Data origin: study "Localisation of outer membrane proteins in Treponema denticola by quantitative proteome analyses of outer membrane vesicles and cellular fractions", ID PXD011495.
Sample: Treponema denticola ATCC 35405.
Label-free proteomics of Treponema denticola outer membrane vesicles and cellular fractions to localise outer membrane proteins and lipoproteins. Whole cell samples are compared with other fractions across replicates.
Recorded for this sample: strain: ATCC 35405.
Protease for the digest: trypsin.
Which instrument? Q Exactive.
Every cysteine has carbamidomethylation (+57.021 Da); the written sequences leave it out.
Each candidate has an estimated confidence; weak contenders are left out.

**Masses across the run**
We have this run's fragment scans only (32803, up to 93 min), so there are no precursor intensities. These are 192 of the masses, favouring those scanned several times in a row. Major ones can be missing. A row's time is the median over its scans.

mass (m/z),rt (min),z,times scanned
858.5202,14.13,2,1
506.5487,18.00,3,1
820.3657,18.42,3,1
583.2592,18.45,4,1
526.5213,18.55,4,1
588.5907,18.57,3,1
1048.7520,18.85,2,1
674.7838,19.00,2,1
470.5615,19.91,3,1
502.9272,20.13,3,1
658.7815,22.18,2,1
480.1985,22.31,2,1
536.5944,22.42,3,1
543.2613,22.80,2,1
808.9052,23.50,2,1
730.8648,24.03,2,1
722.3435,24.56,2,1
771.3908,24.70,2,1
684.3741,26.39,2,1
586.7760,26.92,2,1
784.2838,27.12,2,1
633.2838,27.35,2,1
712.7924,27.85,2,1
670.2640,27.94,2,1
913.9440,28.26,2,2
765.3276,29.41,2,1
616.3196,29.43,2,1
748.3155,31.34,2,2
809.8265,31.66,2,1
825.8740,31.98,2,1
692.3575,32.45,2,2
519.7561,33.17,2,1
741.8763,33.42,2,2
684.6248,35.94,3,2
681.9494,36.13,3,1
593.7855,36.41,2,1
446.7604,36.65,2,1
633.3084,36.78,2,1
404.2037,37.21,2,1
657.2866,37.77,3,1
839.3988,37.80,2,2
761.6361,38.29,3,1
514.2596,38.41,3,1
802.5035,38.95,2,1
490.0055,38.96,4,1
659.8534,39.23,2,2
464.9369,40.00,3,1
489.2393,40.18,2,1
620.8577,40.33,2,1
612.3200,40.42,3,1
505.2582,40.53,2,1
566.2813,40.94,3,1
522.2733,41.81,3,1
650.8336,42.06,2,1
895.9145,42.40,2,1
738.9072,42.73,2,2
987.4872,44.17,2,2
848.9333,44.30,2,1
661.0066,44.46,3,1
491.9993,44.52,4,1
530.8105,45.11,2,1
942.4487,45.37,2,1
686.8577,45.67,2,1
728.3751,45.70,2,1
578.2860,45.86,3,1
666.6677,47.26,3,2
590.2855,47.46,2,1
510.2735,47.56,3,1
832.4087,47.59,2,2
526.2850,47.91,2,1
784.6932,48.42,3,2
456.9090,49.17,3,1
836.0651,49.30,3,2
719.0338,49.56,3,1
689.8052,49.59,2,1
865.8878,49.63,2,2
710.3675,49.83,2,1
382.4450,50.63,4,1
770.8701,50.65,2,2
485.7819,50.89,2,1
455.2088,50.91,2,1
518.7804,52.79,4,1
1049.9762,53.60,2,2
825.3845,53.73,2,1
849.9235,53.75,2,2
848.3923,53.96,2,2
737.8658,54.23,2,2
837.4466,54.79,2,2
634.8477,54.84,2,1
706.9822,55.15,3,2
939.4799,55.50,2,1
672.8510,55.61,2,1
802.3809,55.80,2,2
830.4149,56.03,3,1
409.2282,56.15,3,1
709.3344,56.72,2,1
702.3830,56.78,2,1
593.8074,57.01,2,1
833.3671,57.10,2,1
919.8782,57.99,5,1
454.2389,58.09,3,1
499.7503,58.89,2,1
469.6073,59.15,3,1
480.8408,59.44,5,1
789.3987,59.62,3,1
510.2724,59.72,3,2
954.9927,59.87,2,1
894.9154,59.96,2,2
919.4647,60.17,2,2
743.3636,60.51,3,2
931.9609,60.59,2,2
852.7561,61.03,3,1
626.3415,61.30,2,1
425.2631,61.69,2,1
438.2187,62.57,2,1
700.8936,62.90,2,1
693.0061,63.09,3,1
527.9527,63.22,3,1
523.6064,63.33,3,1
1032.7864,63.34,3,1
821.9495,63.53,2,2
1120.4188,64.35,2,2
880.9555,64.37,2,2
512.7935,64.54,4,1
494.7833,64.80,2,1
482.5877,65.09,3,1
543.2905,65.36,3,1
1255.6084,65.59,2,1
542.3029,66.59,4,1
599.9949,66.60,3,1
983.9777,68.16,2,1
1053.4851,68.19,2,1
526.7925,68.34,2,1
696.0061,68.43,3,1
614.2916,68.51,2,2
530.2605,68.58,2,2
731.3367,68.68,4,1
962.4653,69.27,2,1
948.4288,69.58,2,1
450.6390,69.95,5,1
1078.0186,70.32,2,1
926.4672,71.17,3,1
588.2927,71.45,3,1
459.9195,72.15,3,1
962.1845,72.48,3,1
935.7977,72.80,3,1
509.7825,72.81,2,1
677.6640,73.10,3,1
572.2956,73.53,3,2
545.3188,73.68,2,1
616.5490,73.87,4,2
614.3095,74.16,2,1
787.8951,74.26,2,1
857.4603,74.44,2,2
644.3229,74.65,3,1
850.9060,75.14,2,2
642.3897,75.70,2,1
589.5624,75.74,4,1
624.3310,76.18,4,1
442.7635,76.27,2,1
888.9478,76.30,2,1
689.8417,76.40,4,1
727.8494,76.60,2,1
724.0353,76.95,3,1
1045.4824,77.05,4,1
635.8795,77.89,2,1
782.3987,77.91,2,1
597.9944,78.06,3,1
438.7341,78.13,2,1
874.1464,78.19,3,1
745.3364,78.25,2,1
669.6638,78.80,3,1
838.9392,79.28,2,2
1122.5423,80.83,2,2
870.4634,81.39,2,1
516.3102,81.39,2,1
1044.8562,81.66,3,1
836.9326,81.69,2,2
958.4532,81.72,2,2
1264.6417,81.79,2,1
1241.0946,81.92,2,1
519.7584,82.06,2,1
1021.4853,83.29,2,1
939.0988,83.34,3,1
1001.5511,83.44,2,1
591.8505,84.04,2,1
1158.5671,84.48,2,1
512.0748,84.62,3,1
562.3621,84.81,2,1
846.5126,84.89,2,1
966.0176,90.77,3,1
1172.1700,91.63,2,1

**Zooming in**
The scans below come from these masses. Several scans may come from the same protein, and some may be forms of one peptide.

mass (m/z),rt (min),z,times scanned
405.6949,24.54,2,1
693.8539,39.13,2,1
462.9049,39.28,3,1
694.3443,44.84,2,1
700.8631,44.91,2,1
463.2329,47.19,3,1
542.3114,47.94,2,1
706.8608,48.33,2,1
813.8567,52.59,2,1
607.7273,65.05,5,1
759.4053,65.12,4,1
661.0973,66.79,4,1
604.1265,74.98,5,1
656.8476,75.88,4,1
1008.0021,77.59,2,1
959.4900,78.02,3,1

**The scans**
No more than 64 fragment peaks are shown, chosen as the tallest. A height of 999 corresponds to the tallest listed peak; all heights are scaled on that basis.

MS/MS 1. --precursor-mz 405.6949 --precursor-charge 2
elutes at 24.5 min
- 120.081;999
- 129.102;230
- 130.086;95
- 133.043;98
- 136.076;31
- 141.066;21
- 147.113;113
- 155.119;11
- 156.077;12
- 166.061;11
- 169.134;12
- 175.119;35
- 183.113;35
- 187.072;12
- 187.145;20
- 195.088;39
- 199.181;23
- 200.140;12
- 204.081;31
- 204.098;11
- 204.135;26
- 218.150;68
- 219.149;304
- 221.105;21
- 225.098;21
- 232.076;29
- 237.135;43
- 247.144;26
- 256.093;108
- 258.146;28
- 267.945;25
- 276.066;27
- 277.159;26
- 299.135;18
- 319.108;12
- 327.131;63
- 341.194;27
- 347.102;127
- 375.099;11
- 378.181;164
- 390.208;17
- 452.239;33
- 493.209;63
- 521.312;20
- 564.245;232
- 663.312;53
Best match: FVADCAK
Probability: 99%
From: Glycine reductase complex protein GrdD (grdD, Q73R52)
Ions assigned: immonium F (120.081); y1-H2O+ (129.102); y1-NH3+ (130.086); immonium C(cam) (133.043); y1+ (147.113); int(AD) (187.072); y2-H2O+ (200.140); int(CA-CO) (204.081); y2+ (218.150); a2+ (219.149); int(CA) (232.076); b2+ (247.144); int(DC) (276.066); int(ADC) (347.102); y3+ (378.181); y4+ (493.209); y5+ (564.245); y6+ (663.312)

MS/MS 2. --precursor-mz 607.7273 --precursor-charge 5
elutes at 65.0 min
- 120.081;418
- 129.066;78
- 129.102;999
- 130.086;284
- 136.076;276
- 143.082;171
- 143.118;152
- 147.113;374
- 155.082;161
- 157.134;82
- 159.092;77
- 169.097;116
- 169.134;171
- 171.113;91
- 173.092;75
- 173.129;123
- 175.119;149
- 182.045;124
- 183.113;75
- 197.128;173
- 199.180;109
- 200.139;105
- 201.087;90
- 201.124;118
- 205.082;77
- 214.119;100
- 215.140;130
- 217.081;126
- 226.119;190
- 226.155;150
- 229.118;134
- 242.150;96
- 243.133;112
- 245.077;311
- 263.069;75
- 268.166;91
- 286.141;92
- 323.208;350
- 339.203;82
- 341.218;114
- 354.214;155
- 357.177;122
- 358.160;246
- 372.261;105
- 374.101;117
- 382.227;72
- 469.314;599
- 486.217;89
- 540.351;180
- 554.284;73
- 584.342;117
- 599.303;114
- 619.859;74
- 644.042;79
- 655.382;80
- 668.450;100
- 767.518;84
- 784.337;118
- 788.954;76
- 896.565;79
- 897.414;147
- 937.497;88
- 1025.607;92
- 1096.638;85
Best match: AGLDELLEDM(ox)PGAKPVAAAAAEEVKAPPKK selected as M+2
Probability: 85%
Alternative assignments: AGLDELLEDMP(ox)GAKPVAAAAAEEVKAPPKK selected as M+2, probability 15%
Too few site-determining ions to place the modification firmly.
From: Glycine reductase complex protein GrdD (grdD, Q73R52)
Ions assigned under the best match: b2+ (129.066); y1-H2O+ (129.102); y1-NH3+ (130.086); y1+ (147.113); int(AAA) (214.119); int(PGA) (226.119); b3+ (242.150); int(PVA) (268.166); int(GLD) (286.141); int(PPK) (323.208); int(PVAA) (339.203); int(PGAK) (354.214); b4+ (357.177); int(LDE) (358.160); y3+ (372.261); y4+ (469.314); b5+ (486.217); y5+ (540.351); y11++ (584.342); b6+ (599.303); y12++ (619.859); y20+++ (644.042); y13++ (655.382); y6+ (668.450); y7+ (767.518); y16++ (788.954); y8+ (896.565); y9+ (1025.607); y10+ (1096.638)

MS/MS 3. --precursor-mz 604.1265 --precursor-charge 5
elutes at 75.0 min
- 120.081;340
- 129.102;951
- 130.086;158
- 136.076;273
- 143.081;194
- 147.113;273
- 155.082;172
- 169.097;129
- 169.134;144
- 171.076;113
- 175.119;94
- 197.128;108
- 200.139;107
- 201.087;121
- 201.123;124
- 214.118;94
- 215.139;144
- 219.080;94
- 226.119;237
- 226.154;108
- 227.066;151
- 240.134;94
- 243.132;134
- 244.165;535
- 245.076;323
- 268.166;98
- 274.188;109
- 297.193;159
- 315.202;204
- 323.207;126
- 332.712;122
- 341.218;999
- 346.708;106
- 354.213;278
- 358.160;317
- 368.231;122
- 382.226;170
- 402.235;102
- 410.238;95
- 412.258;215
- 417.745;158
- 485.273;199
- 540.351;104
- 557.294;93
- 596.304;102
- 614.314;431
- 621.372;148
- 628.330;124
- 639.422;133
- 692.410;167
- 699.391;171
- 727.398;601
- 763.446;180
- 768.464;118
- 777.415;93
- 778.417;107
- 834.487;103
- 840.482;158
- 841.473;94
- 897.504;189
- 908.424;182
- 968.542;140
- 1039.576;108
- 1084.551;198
Best match: KAGLDELLEDMPGAKPVAAAAAEEVKAPPK
Probability: 99%
From: Glycine reductase complex protein GrdD (grdD, Q73R52)
Ions assigned: b3-H2O++ (120.081); y1-H2O+ (129.102); y1-NH3+ (130.086); int(AA) (143.081); y1+ (147.113); int(PG) (155.082); int(AP) (169.097); int(PV-CO) (169.134); int(PV) (197.128); b2+ (200.139); int(AE) (201.087); int(AAA) (214.118); int(EL-CO) (215.139); int(PGA) (226.119); y2-H2O+ (226.154); int(DE-H2O) (227.066); b3-NH3+ (240.134); int(EL) (243.132); y2+ (244.165); int(DE) (245.076); int(PVA) (268.166); int(AKP) (297.193); y3-H2O+ (323.207); y3+ (341.218); int(PGAK) (354.213); int(LDE) (358.160); int(PVAAA) (410.238); y4+ (412.258); b5+ (485.273); y5+ (540.351); b6-H2O+ (596.304); b6+ (614.314); y6+ (639.422); b7+ (727.398); y7+ (768.464); b8+ (840.482); y8+ (897.504); y9+ (968.542); y10+ (1039.576); b10+ (1084.551)

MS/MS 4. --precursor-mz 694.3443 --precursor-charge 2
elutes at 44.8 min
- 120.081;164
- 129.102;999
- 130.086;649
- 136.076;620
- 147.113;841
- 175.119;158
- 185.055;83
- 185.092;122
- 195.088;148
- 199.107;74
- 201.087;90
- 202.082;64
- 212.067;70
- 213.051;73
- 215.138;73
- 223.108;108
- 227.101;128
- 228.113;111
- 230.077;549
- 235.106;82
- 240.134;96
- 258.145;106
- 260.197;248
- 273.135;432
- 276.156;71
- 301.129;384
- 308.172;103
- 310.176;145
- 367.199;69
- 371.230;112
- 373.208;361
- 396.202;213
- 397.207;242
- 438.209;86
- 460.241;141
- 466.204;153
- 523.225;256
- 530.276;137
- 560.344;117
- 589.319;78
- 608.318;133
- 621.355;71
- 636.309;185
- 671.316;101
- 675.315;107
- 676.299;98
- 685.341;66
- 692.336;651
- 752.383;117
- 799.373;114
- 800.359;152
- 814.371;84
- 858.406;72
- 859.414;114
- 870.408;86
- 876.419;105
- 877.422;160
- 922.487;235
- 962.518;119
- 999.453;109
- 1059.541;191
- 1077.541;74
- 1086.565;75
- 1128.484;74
Best match: NN(deam)VHGIYAEELK
Probability: 50%
Alternative assignments: N(deam)NVHGIYAEELK, probability 45%
Too few site-determining ions to place the modification firmly.
From: Glycine reductase complex protein GrdD (grdD, Q73R52)
Ions assigned under the best match: y1-H2O+ (129.102); y1-NH3+ (130.086); immonium Y (136.076); y1+ (147.113); int(HG) (195.088); int(AE) (201.087); a2+ (202.082); b2-H2O+ (212.067); b2-NH3+ (213.051); b2+ (230.077); int(YA) (235.106); y2+ (260.197); int(HGI) (308.172); y3-H2O+ (371.230); a4+ (438.209); b4+ (466.204); b5+ (523.225); y9++ (530.276); y5+ (589.319); a6+ (608.318); b6+ (636.309); precursor-H2O++ (685.341); y6+ (752.383); b7+ (799.373); b8+ (870.408); y8+ (922.487); b9+ (999.453); y9+ (1059.541); b10+ (1128.484)

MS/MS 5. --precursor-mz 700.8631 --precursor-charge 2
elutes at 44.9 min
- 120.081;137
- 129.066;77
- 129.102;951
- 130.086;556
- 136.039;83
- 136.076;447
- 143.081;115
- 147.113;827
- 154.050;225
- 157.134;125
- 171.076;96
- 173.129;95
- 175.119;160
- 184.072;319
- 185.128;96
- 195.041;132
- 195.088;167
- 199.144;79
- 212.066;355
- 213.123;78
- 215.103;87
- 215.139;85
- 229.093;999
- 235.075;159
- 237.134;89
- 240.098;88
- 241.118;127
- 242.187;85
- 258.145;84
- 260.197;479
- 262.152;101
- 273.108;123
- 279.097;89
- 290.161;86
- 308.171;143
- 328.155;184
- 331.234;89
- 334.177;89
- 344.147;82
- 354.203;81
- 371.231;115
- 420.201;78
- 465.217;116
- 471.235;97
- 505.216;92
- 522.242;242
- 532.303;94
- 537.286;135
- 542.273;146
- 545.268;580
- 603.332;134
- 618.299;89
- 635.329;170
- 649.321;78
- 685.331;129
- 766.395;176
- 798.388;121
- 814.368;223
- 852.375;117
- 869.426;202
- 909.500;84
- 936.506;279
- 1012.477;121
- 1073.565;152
Best match: NNVHGIYAE(me)ELK
Probability: 85%
From: Glycine reductase complex protein GrdD (grdD, Q73R52)
Ions assigned: y1-H2O+ (129.102); y1-NH3+ (130.086); immonium Y (136.076); y1+ (147.113); int(HG) (195.088); b2-NH3+ (212.066); int(AE(me)) (215.103); b2+ (229.093); int(VH) (237.134); y2-H2O+ (242.187); y2+ (260.197); int(E(me)E) (273.108); int(HGI) (308.171); b3+ (328.155); int(GIY) (334.177); int(AE(me)E) (344.147); y3-H2O+ (371.231); b4+ (465.217); int(HGIY) (471.235); b5-NH3+ (505.216); b5+ (522.242); y4+ (532.303); y9++ (537.286); y5+ (603.332); b6-NH3+ (618.299); b6+ (635.329); y6+ (766.395); b7+ (798.388); b8+ (869.426); y8+ (936.506); b9+ (1012.477); y9+ (1073.565)

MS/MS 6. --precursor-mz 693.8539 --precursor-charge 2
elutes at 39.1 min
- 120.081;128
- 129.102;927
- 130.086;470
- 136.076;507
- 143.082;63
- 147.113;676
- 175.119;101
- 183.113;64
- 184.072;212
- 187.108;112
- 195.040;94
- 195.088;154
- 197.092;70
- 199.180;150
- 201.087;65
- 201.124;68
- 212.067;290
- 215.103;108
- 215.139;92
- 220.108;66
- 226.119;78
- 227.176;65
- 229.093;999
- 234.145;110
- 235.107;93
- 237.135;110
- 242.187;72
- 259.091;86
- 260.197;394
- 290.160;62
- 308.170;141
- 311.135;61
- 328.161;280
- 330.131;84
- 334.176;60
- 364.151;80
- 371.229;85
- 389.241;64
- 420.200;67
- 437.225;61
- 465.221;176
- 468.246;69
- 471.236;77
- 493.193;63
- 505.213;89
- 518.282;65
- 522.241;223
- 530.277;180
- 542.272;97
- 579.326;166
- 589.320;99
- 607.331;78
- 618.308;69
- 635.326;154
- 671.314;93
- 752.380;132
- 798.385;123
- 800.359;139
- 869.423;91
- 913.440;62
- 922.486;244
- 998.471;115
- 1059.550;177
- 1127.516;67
Compared with scan 5, the neutral mass is about 14.02 Da lighter. Shared peaks include scan 5's b3+, b4+, b5+, b6+, b7+, b8+, y1+ and y2+. Shifted by that mass: that scan's b9+ to 998.471, y4+ to 518.282, y5+ to 589.320, y6+ to 752.380, y8+ to 922.486.
Best match: NNVHGIYAEELK
Probability: 99%
From: Glycine reductase complex protein GrdD (grdD, Q73R52)
Ions assigned: y1-H2O+ (129.102); y1-NH3+ (130.086); immonium Y (136.076); y1+ (147.113); int(HG) (195.088); int(AE) (201.087); b2-NH3+ (212.067); b2+ (229.093); int(YA) (235.107); int(VH) (237.135); y2-H2O+ (242.187); int(EE) (259.091); y2+ (260.197); int(HGI) (308.170); b3-NH3+ (311.135); b3+ (328.161); int(AEE) (330.131); int(GIY) (334.176); int(YAE) (364.151); y3-H2O+ (371.229); y3+ (389.241); a4+ (437.225); b4+ (465.221); int(HGIY) (471.236); int(YAEE) (493.193); b5-NH3+ (505.213); y4+ (518.282); b5+ (522.241); y9++ (530.277); y5+ (589.320); a6+ (607.331); b6+ (635.326); y6+ (752.380); b7+ (798.385); b8+ (869.423); y8+ (922.486); b9+ (998.471); y9+ (1059.550); b10+ (1127.516)

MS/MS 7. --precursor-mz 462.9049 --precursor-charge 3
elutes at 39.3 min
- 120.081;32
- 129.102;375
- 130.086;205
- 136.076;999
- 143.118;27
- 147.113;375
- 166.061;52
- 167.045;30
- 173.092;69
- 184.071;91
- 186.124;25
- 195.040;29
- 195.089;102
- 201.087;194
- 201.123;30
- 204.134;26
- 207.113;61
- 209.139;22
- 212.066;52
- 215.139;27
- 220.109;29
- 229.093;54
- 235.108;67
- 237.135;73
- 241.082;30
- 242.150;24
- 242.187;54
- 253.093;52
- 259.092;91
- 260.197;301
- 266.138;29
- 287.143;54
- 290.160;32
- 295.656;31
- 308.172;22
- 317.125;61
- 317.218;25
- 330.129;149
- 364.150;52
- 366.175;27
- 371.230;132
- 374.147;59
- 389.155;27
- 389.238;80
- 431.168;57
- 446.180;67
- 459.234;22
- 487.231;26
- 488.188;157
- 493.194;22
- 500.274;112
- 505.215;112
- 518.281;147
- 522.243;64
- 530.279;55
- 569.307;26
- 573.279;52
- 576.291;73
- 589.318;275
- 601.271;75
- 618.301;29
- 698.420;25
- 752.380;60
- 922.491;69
The same neutral mass as scan 6, in a different charge state and at about the same time. Shared peaks include scan 6's y1+, y2+, y3+, y4+, y5+, y6+, y8+ and y9++.
Best match: NNVHGIYAEELK
Probability: 99%
From: Glycine reductase complex protein GrdD (grdD, Q73R52)
Ions assigned: y1-H2O+ (129.102); y1-NH3+ (130.086); immonium Y (136.076); y1+ (147.113); int(AE-CO) (173.092); int(HG) (195.089); int(AE) (201.087); int(YA-CO) (207.113); int(VH-CO) (209.139); b2-NH3+ (212.066); b2+ (229.093); int(YA) (235.108); int(VH) (237.135); int(EE-H2O) (241.082); y2-H2O+ (242.187); int(EE) (259.092); y2+ (260.197); int(HGI) (308.172); int(AEE) (330.129); int(YAE) (364.150); y3-H2O+ (371.230); y3+ (389.238); int(YAEE) (493.194); y4-H2O+ (500.274); b5-NH3+ (505.215); y4+ (518.281); b5+ (522.243); y9++ (530.279); y5+ (589.318); b6-NH3+ (618.301); y6+ (752.380); y8+ (922.491)

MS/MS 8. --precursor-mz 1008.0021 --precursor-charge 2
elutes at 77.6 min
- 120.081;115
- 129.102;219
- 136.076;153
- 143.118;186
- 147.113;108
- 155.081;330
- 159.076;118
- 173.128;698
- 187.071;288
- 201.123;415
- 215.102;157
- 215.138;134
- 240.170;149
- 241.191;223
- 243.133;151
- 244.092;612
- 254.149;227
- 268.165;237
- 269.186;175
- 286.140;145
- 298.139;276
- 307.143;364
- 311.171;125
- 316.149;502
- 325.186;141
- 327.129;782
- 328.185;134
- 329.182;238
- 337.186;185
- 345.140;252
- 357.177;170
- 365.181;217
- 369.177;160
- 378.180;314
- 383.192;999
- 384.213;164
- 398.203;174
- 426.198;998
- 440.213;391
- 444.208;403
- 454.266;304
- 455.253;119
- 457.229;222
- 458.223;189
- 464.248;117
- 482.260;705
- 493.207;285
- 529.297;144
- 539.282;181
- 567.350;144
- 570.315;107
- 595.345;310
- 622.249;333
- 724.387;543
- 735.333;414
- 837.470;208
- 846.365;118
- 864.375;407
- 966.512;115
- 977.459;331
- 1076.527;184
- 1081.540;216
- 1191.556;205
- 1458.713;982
Best match: TVDAGIPGIDVIEIEDACK
Probability: 99%
From: Glycine reductase complex protein GrdD (grdD, Q73R52)
Ions assigned: y1-H2O+ (129.102); y1+ (147.113); int(PG) (155.081); int(DA-CO) (159.076); a2+ (173.128); int(DA) (187.071); b2+ (201.123); int(VD) (215.102); int(IE-CO) (215.138); int(IE) (243.133); int(DAG) (244.092); int(GIP) (268.165); int(VDA) (286.140); b3-H2O+ (298.139); y2+ (307.143); b3+ (316.149); int(GIPG) (325.186); int(IDV) (328.185); int(DAGI) (357.177); b4-H2O+ (369.177); y3+ (378.180); int(PGID) (383.192); b5-H2O+ (426.198); b5+ (444.208); int(DVIE) (457.229); int(PGIDV) (482.260); y4+ (493.207); b6-H2O+ (539.282); int(PGIDVI) (595.345); y5+ (622.249); y6+ (735.333); y7-H2O+ (846.365); y7+ (864.375); y8+ (977.459); y9+ (1076.527); y10+ (1191.556); y13+ (1458.713)

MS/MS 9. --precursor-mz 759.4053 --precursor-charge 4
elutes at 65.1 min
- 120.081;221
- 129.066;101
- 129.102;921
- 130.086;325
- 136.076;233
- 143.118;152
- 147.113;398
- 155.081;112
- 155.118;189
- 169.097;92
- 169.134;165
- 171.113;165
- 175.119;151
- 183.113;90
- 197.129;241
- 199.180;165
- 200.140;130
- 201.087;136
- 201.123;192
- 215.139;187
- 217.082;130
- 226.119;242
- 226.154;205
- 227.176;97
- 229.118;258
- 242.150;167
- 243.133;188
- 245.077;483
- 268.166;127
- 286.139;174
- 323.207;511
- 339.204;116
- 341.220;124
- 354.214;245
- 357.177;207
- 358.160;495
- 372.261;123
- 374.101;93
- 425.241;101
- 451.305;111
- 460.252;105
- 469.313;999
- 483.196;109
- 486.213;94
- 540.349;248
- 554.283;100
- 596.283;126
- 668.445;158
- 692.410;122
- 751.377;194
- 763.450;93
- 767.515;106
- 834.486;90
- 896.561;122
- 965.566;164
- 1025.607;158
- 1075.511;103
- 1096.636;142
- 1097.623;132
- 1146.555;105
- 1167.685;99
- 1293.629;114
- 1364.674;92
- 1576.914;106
Best match: AGLDELLEDM(ox)PGAKPVAAAAAEEVKAPPKK selected as M+2
Probability: 98%
From: Glycine reductase complex protein GrdD (grdD, Q73R52)
Ions assigned: b2+ (129.066); y1-H2O+ (129.102); y1-NH3+ (130.086); y1+ (147.113); int(PGA) (226.119); b3+ (242.150); int(PVA) (268.166); int(GLD) (286.139); int(PPK) (323.207); int(PVAA) (339.204); int(PGAK) (354.214); b4+ (357.177); int(LDE) (358.160); y3+ (372.261); y4-H2O+ (451.305); y4+ (469.313); b5+ (486.213); y5+ (540.349); y6+ (668.445); y7+ (767.515); y8+ (896.561); y20++ (965.566); y9+ (1025.607); y10+ (1096.636); y11+ (1167.685); y16+ (1576.914)

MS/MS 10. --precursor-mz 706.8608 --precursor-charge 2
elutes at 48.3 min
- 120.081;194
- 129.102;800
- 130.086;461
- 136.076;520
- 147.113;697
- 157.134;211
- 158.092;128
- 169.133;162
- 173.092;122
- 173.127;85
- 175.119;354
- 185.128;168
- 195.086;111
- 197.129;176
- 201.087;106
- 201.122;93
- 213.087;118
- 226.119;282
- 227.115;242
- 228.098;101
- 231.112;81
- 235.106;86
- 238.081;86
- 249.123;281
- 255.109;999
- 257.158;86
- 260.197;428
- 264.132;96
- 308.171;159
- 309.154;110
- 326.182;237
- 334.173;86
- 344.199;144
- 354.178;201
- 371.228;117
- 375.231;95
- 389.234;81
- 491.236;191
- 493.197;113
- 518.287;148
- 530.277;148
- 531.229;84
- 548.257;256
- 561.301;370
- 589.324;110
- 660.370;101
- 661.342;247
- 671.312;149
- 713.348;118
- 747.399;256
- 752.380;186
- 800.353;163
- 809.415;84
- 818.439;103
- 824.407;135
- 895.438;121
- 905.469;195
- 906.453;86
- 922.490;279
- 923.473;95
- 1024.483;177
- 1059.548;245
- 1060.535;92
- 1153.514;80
Relative to scan 6, the neutral mass is about 26.01 Da heavier. Recurring here: that scan's y1+, y2+, y4+, y5+, y6+, y8+, y9+ and y9++. Shifted by that mass: scan 6's b2+ to 255.109, b3+ to 354.178, b4+ to 491.236, b5+ to 548.257, b6+ to 661.342.
Best match: (+26)-NNVHGIYAEELK
Probability: 85%
From: Glycine reductase complex protein GrdD (grdD, Q73R52)
Ions assigned: y1-H2O+ (129.102); y1-NH3+ (130.086); immonium Y (136.076); y1+ (147.113); int(AE-CO) (173.092); int(HG) (195.086); int(AE) (201.087); a2+ (227.115); int(YA) (235.106); b2-NH3+ (238.081); b2+ (255.109); y2+ (260.197); int(HGI) (308.171); a3+ (326.182); b3+ (354.178); y3-H2O+ (371.228); b4+ (491.236); int(YAEE) (493.197); y4+ (518.287); y9++ (530.277); b5-NH3+ (531.229); b5+ (548.257); y5+ (589.324); b6+ (661.342); y6+ (752.380); b7+ (824.407); b8+ (895.438); y8-NH3+ (905.469); y8+ (922.490); b9+ (1024.483); y9+ (1059.548)

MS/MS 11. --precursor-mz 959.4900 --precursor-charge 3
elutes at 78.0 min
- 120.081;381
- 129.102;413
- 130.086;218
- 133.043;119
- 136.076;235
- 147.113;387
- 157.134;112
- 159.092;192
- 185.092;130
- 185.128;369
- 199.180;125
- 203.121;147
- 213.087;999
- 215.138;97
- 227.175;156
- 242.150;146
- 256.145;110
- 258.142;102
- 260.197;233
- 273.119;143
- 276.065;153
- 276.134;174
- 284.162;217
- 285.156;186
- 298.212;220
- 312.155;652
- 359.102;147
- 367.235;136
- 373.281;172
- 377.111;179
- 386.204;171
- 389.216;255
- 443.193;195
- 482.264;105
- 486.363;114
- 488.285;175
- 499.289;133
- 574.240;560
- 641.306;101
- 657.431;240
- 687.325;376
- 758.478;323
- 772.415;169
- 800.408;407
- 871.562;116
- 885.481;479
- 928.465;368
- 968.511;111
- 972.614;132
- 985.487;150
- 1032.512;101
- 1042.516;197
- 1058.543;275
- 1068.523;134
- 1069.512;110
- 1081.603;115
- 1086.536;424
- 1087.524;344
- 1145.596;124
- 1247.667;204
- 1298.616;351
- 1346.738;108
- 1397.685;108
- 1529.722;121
Best match: MRGNDLLQGTPDVMVCDTLTGNLLIK selected as M+2
Probability: 99%
From: Glycine reductase complex protein GrdD (grdD, Q73R52)
Ions assigned: y1-H2O+ (129.102); y1-NH3+ (130.086); immonium C(cam) (133.043); y1+ (147.113); y2+ (260.197); int(TGN) (273.119); int(GNL) (285.156); int(PDV) (312.155); int(CDT-H2O) (359.102); y3+ (373.281); int(CDT) (377.111); int(LTGN) (386.204); int(PDVM) (443.193); y4+ (486.363); b5+ (574.240); y6+ (657.431); b6+ (687.325); y7+ (758.478); a7+ (772.415); b7+ (800.408); y8+ (871.562); b8+ (928.465); y9+ (972.614); b9+ (985.487); a10+ (1058.543); b10-H2O+ (1068.523); b10-NH3+ (1069.512); b10+ (1086.536); y11+ (1247.667); b12+ (1298.616); y12+ (1346.738); b13+ (1397.685)

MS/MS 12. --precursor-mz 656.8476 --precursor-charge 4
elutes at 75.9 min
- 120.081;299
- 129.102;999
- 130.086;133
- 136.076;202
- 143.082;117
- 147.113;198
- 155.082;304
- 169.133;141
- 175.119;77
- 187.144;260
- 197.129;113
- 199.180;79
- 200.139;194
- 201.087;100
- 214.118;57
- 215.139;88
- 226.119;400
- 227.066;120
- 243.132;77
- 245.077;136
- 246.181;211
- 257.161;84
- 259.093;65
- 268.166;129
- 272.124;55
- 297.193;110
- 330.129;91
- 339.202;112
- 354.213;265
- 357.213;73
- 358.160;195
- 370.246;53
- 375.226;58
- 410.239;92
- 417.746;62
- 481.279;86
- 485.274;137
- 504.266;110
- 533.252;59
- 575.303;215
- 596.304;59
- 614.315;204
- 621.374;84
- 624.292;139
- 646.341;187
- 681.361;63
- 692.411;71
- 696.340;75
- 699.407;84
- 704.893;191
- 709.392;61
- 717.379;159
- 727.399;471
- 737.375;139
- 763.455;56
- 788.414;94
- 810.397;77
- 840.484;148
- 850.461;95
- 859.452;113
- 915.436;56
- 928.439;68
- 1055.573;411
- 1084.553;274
Best match: KAGLDELLEDMPGAKPVAAAAAEEVK selected as M+1
Probability: 99%
From: Glycine reductase complex protein GrdD (grdD, Q73R52)
Ions assigned: b3-H2O++ (120.081); y1-H2O+ (129.102); y1-NH3+ (130.086); int(AA) (143.082); y1+ (147.113); int(PG) (155.082); int(PV-CO) (169.133); int(PV) (197.129); b2+ (200.139); int(AE) (201.087); int(AAA) (214.118); int(PGA) (226.119); int(DE-H2O) (227.066); int(DE) (245.077); y2+ (246.181); b3+ (257.161); int(EE) (259.093); int(PVA) (268.166); int(AAE) (272.124); int(AKP) (297.193); int(AEE) (330.129); int(PVAA) (339.202); int(PGAK) (354.213); y3-H2O+ (357.213); int(LDE) (358.160); b4+ (370.246); y3+ (375.226); int(PVAAA) (410.239); int(PVAAAA) (481.279); b5+ (485.274); y4+ (504.266); y5+ (575.303); b6-H2O+ (596.304); b6+ (614.315); y6+ (646.341); a7+ (699.407); y15++ (704.893); b7-H2O+ (709.392); y7+ (717.379); b7+ (727.399); y8+ (788.414); b8+ (840.484); y9+ (859.452); y11+ (1055.573); b10+ (1084.553)

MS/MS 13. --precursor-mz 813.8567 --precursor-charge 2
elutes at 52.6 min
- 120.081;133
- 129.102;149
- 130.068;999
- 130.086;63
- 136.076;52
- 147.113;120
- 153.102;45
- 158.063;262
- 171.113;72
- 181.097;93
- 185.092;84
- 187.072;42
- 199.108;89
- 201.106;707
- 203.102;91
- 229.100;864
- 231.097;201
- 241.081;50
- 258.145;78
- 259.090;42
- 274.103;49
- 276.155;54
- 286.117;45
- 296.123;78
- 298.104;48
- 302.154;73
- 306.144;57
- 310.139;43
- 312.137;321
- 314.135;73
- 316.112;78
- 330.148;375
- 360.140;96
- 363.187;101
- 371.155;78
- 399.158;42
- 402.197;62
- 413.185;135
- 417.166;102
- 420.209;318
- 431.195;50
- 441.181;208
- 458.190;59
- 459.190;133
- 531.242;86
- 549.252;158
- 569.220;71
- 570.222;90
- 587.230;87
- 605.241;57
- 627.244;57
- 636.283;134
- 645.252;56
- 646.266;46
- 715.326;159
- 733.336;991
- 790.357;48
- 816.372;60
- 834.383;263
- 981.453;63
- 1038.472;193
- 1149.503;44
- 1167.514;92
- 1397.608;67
Best match: unidentified

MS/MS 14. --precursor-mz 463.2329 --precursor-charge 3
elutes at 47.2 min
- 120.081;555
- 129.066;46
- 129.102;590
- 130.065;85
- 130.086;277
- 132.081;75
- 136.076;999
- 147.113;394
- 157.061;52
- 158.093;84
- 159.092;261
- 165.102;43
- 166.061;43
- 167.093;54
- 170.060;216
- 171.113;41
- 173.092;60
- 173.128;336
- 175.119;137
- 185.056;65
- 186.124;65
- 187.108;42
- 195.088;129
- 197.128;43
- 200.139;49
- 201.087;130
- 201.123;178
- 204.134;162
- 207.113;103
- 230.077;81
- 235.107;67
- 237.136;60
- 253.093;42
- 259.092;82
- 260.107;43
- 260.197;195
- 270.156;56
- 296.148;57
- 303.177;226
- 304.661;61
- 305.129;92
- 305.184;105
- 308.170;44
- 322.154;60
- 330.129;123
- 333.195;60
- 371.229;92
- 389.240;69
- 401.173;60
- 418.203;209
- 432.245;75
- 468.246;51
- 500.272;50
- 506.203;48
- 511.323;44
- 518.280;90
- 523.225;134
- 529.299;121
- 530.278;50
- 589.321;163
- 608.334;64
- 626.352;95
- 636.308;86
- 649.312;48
Compared with scan 6, this peptide measures about 0.98 Da heavier. Shared peaks include scan 6's y1+, y2+, y3+, y4+, y5+ and y9++. Moved by the same mass: scan 6's b2+ to 230.077, b5+ to 523.225, b6+ to 636.308.
Best match: N(deam)NVHGIYAEELK
Probability: 65%
Alternative assignments: NN(deam)VHGIYAEELK, probability 35%
Too few site-determining ions to place the modification firmly.
From: Glycine reductase complex protein GrdD (grdD, Q73R52)
Ions assigned under the best match: y1-H2O+ (129.102); y1-NH3+ (130.086); immonium Y (136.076); y1+ (147.113); b2+ (230.077); y2+ (260.197); int(HGI) (308.170); int(AEE) (330.129); y3-H2O+ (371.229); y3+ (389.240); y4-H2O+ (500.272); b5-NH3+ (506.203); y4+ (518.280); b5+ (523.225); y9++ (530.278); y5+ (589.321); b6+ (636.308)

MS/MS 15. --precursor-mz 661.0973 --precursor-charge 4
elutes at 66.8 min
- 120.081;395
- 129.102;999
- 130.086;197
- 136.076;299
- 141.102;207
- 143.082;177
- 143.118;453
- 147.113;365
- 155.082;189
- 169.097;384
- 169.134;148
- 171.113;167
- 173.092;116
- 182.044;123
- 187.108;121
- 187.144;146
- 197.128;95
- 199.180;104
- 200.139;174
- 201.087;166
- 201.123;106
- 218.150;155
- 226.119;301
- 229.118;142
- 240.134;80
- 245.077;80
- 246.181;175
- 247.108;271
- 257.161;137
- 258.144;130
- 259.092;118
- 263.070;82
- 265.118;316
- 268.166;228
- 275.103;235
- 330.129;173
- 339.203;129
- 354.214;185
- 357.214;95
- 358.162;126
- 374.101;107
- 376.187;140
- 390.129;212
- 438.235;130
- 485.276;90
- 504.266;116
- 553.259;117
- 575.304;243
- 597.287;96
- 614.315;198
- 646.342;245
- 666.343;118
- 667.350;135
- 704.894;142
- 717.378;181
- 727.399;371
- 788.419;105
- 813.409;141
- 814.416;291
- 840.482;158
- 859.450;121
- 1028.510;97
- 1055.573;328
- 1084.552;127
Best match: KAGLDELLEDM(ox)PGAKPVAAAAAEEVK selected as M+2
Probability: 98%
From: Glycine reductase complex protein GrdD (grdD, Q73R52)
Ions assigned: b3-H2O++ (120.081); y1-H2O+ (129.102); y1-NH3+ (130.086); y1+ (147.113); b2+ (200.139); int(PGA) (226.119); b3-NH3+ (240.134); y2+ (246.181); b3+ (257.161); int(PVA) (268.166); int(AEE) (330.129); int(PVAA) (339.203); int(PGAK) (354.214); y3-H2O+ (357.214); int(LDE) (358.162); b5+ (485.276); y4+ (504.266); y5+ (575.304); b6-NH3+ (597.287); b6+ (614.315); y6+ (646.342); y15++ (704.894); y7+ (717.378); b7+ (727.399); y8+ (788.419); b8+ (840.482); y9+ (859.450); y11+ (1055.573); b10+ (1084.552)

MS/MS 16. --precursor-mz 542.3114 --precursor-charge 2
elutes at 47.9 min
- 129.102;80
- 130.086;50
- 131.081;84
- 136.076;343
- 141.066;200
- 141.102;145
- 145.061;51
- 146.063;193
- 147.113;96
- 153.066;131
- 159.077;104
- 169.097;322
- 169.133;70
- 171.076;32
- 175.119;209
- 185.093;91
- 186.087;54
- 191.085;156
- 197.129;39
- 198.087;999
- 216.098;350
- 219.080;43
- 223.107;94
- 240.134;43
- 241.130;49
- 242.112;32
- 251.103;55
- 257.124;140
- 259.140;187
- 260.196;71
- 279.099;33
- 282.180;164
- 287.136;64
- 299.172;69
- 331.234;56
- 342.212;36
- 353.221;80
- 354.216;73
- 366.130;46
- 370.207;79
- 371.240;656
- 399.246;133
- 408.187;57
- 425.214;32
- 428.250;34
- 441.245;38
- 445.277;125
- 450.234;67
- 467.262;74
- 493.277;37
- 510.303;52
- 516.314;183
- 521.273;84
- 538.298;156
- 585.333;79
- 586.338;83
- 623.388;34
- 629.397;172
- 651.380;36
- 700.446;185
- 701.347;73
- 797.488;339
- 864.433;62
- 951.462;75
Best match: ASGAPAIANALK
Probability: 99%
From: Glycine reductase complex protein GrdD (grdD, Q73R52)
Ions assigned: y1-H2O+ (129.102); y1-NH3+ (130.086); a2+ (131.081); b2-H2O+ (141.066); int(AP-CO) (141.102); int(SG) (145.061); y1+ (147.113); b2+ (159.077); int(AP) (169.097); int(AN) (186.087); b3-H2O+ (198.087); b3+ (216.098); int(APA) (240.134); int(ANA) (257.124); a4+ (259.140); y2+ (260.196); int(PAI) (282.180); b4+ (287.136); int(IAN) (299.172); y3+ (331.234); y7-NH3++ (342.212); int(APAI) (353.221); int(AIAN) (370.207); y8++ (399.246); y4-NH3+ (428.250); y4+ (445.277); int(PAIAN) (467.262); y5+ (516.314); int(PAIANA) (538.298); y6+ (629.397); y8+ (797.488)

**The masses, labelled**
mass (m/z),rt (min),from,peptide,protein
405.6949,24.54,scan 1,FVADCAK,grdD
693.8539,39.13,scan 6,NNVHGIYAEELK,grdD
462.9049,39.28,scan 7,NNVHGIYAEELK,grdD
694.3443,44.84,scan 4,NN(deam)VHGIYAEELK (site uncertain),grdD
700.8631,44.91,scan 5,NNVHGIYAE(me)ELK,grdD
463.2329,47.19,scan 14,N(deam)NVHGIYAEELK (site uncertain),grdD
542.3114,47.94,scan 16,ASGAPAIANALK,grdD
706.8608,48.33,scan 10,(+26)-NNVHGIYAEELK,grdD
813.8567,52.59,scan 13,unassigned,-
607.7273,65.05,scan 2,AGLDELLEDM(ox)PGAKPVAAAAAEEVKAPPKK selected as M+2 (site uncertain),grdD
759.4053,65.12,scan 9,AGLDELLEDM(ox)PGAKPVAAAAAEEVKAPPKK selected as M+2,grdD
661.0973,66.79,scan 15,KAGLDELLEDM(ox)PGAKPVAAAAAEEVK selected as M+2,grdD
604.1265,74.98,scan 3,KAGLDELLEDMPGAKPVAAAAAEEVKAPPK,grdD
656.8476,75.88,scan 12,KAGLDELLEDMPGAKPVAAAAAEEVK selected as M+1,grdD
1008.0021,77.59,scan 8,TVDAGIPGIDVIEIEDACK,grdD
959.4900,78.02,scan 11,MRGNDLLQGTPDVMVCDTLTGNLLIK selected as M+2,grdD

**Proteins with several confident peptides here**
- Scans 1, 2, 3, 4, 5, 6, 7, 8, 9, 10, 11, 12, 14, 15 and 16: 8 peptides of Glycine reductase complex protein GrdD (grdD, Q73R52). These scans cover residues 200-225, 261-291 and 295-344 of its 384 residues.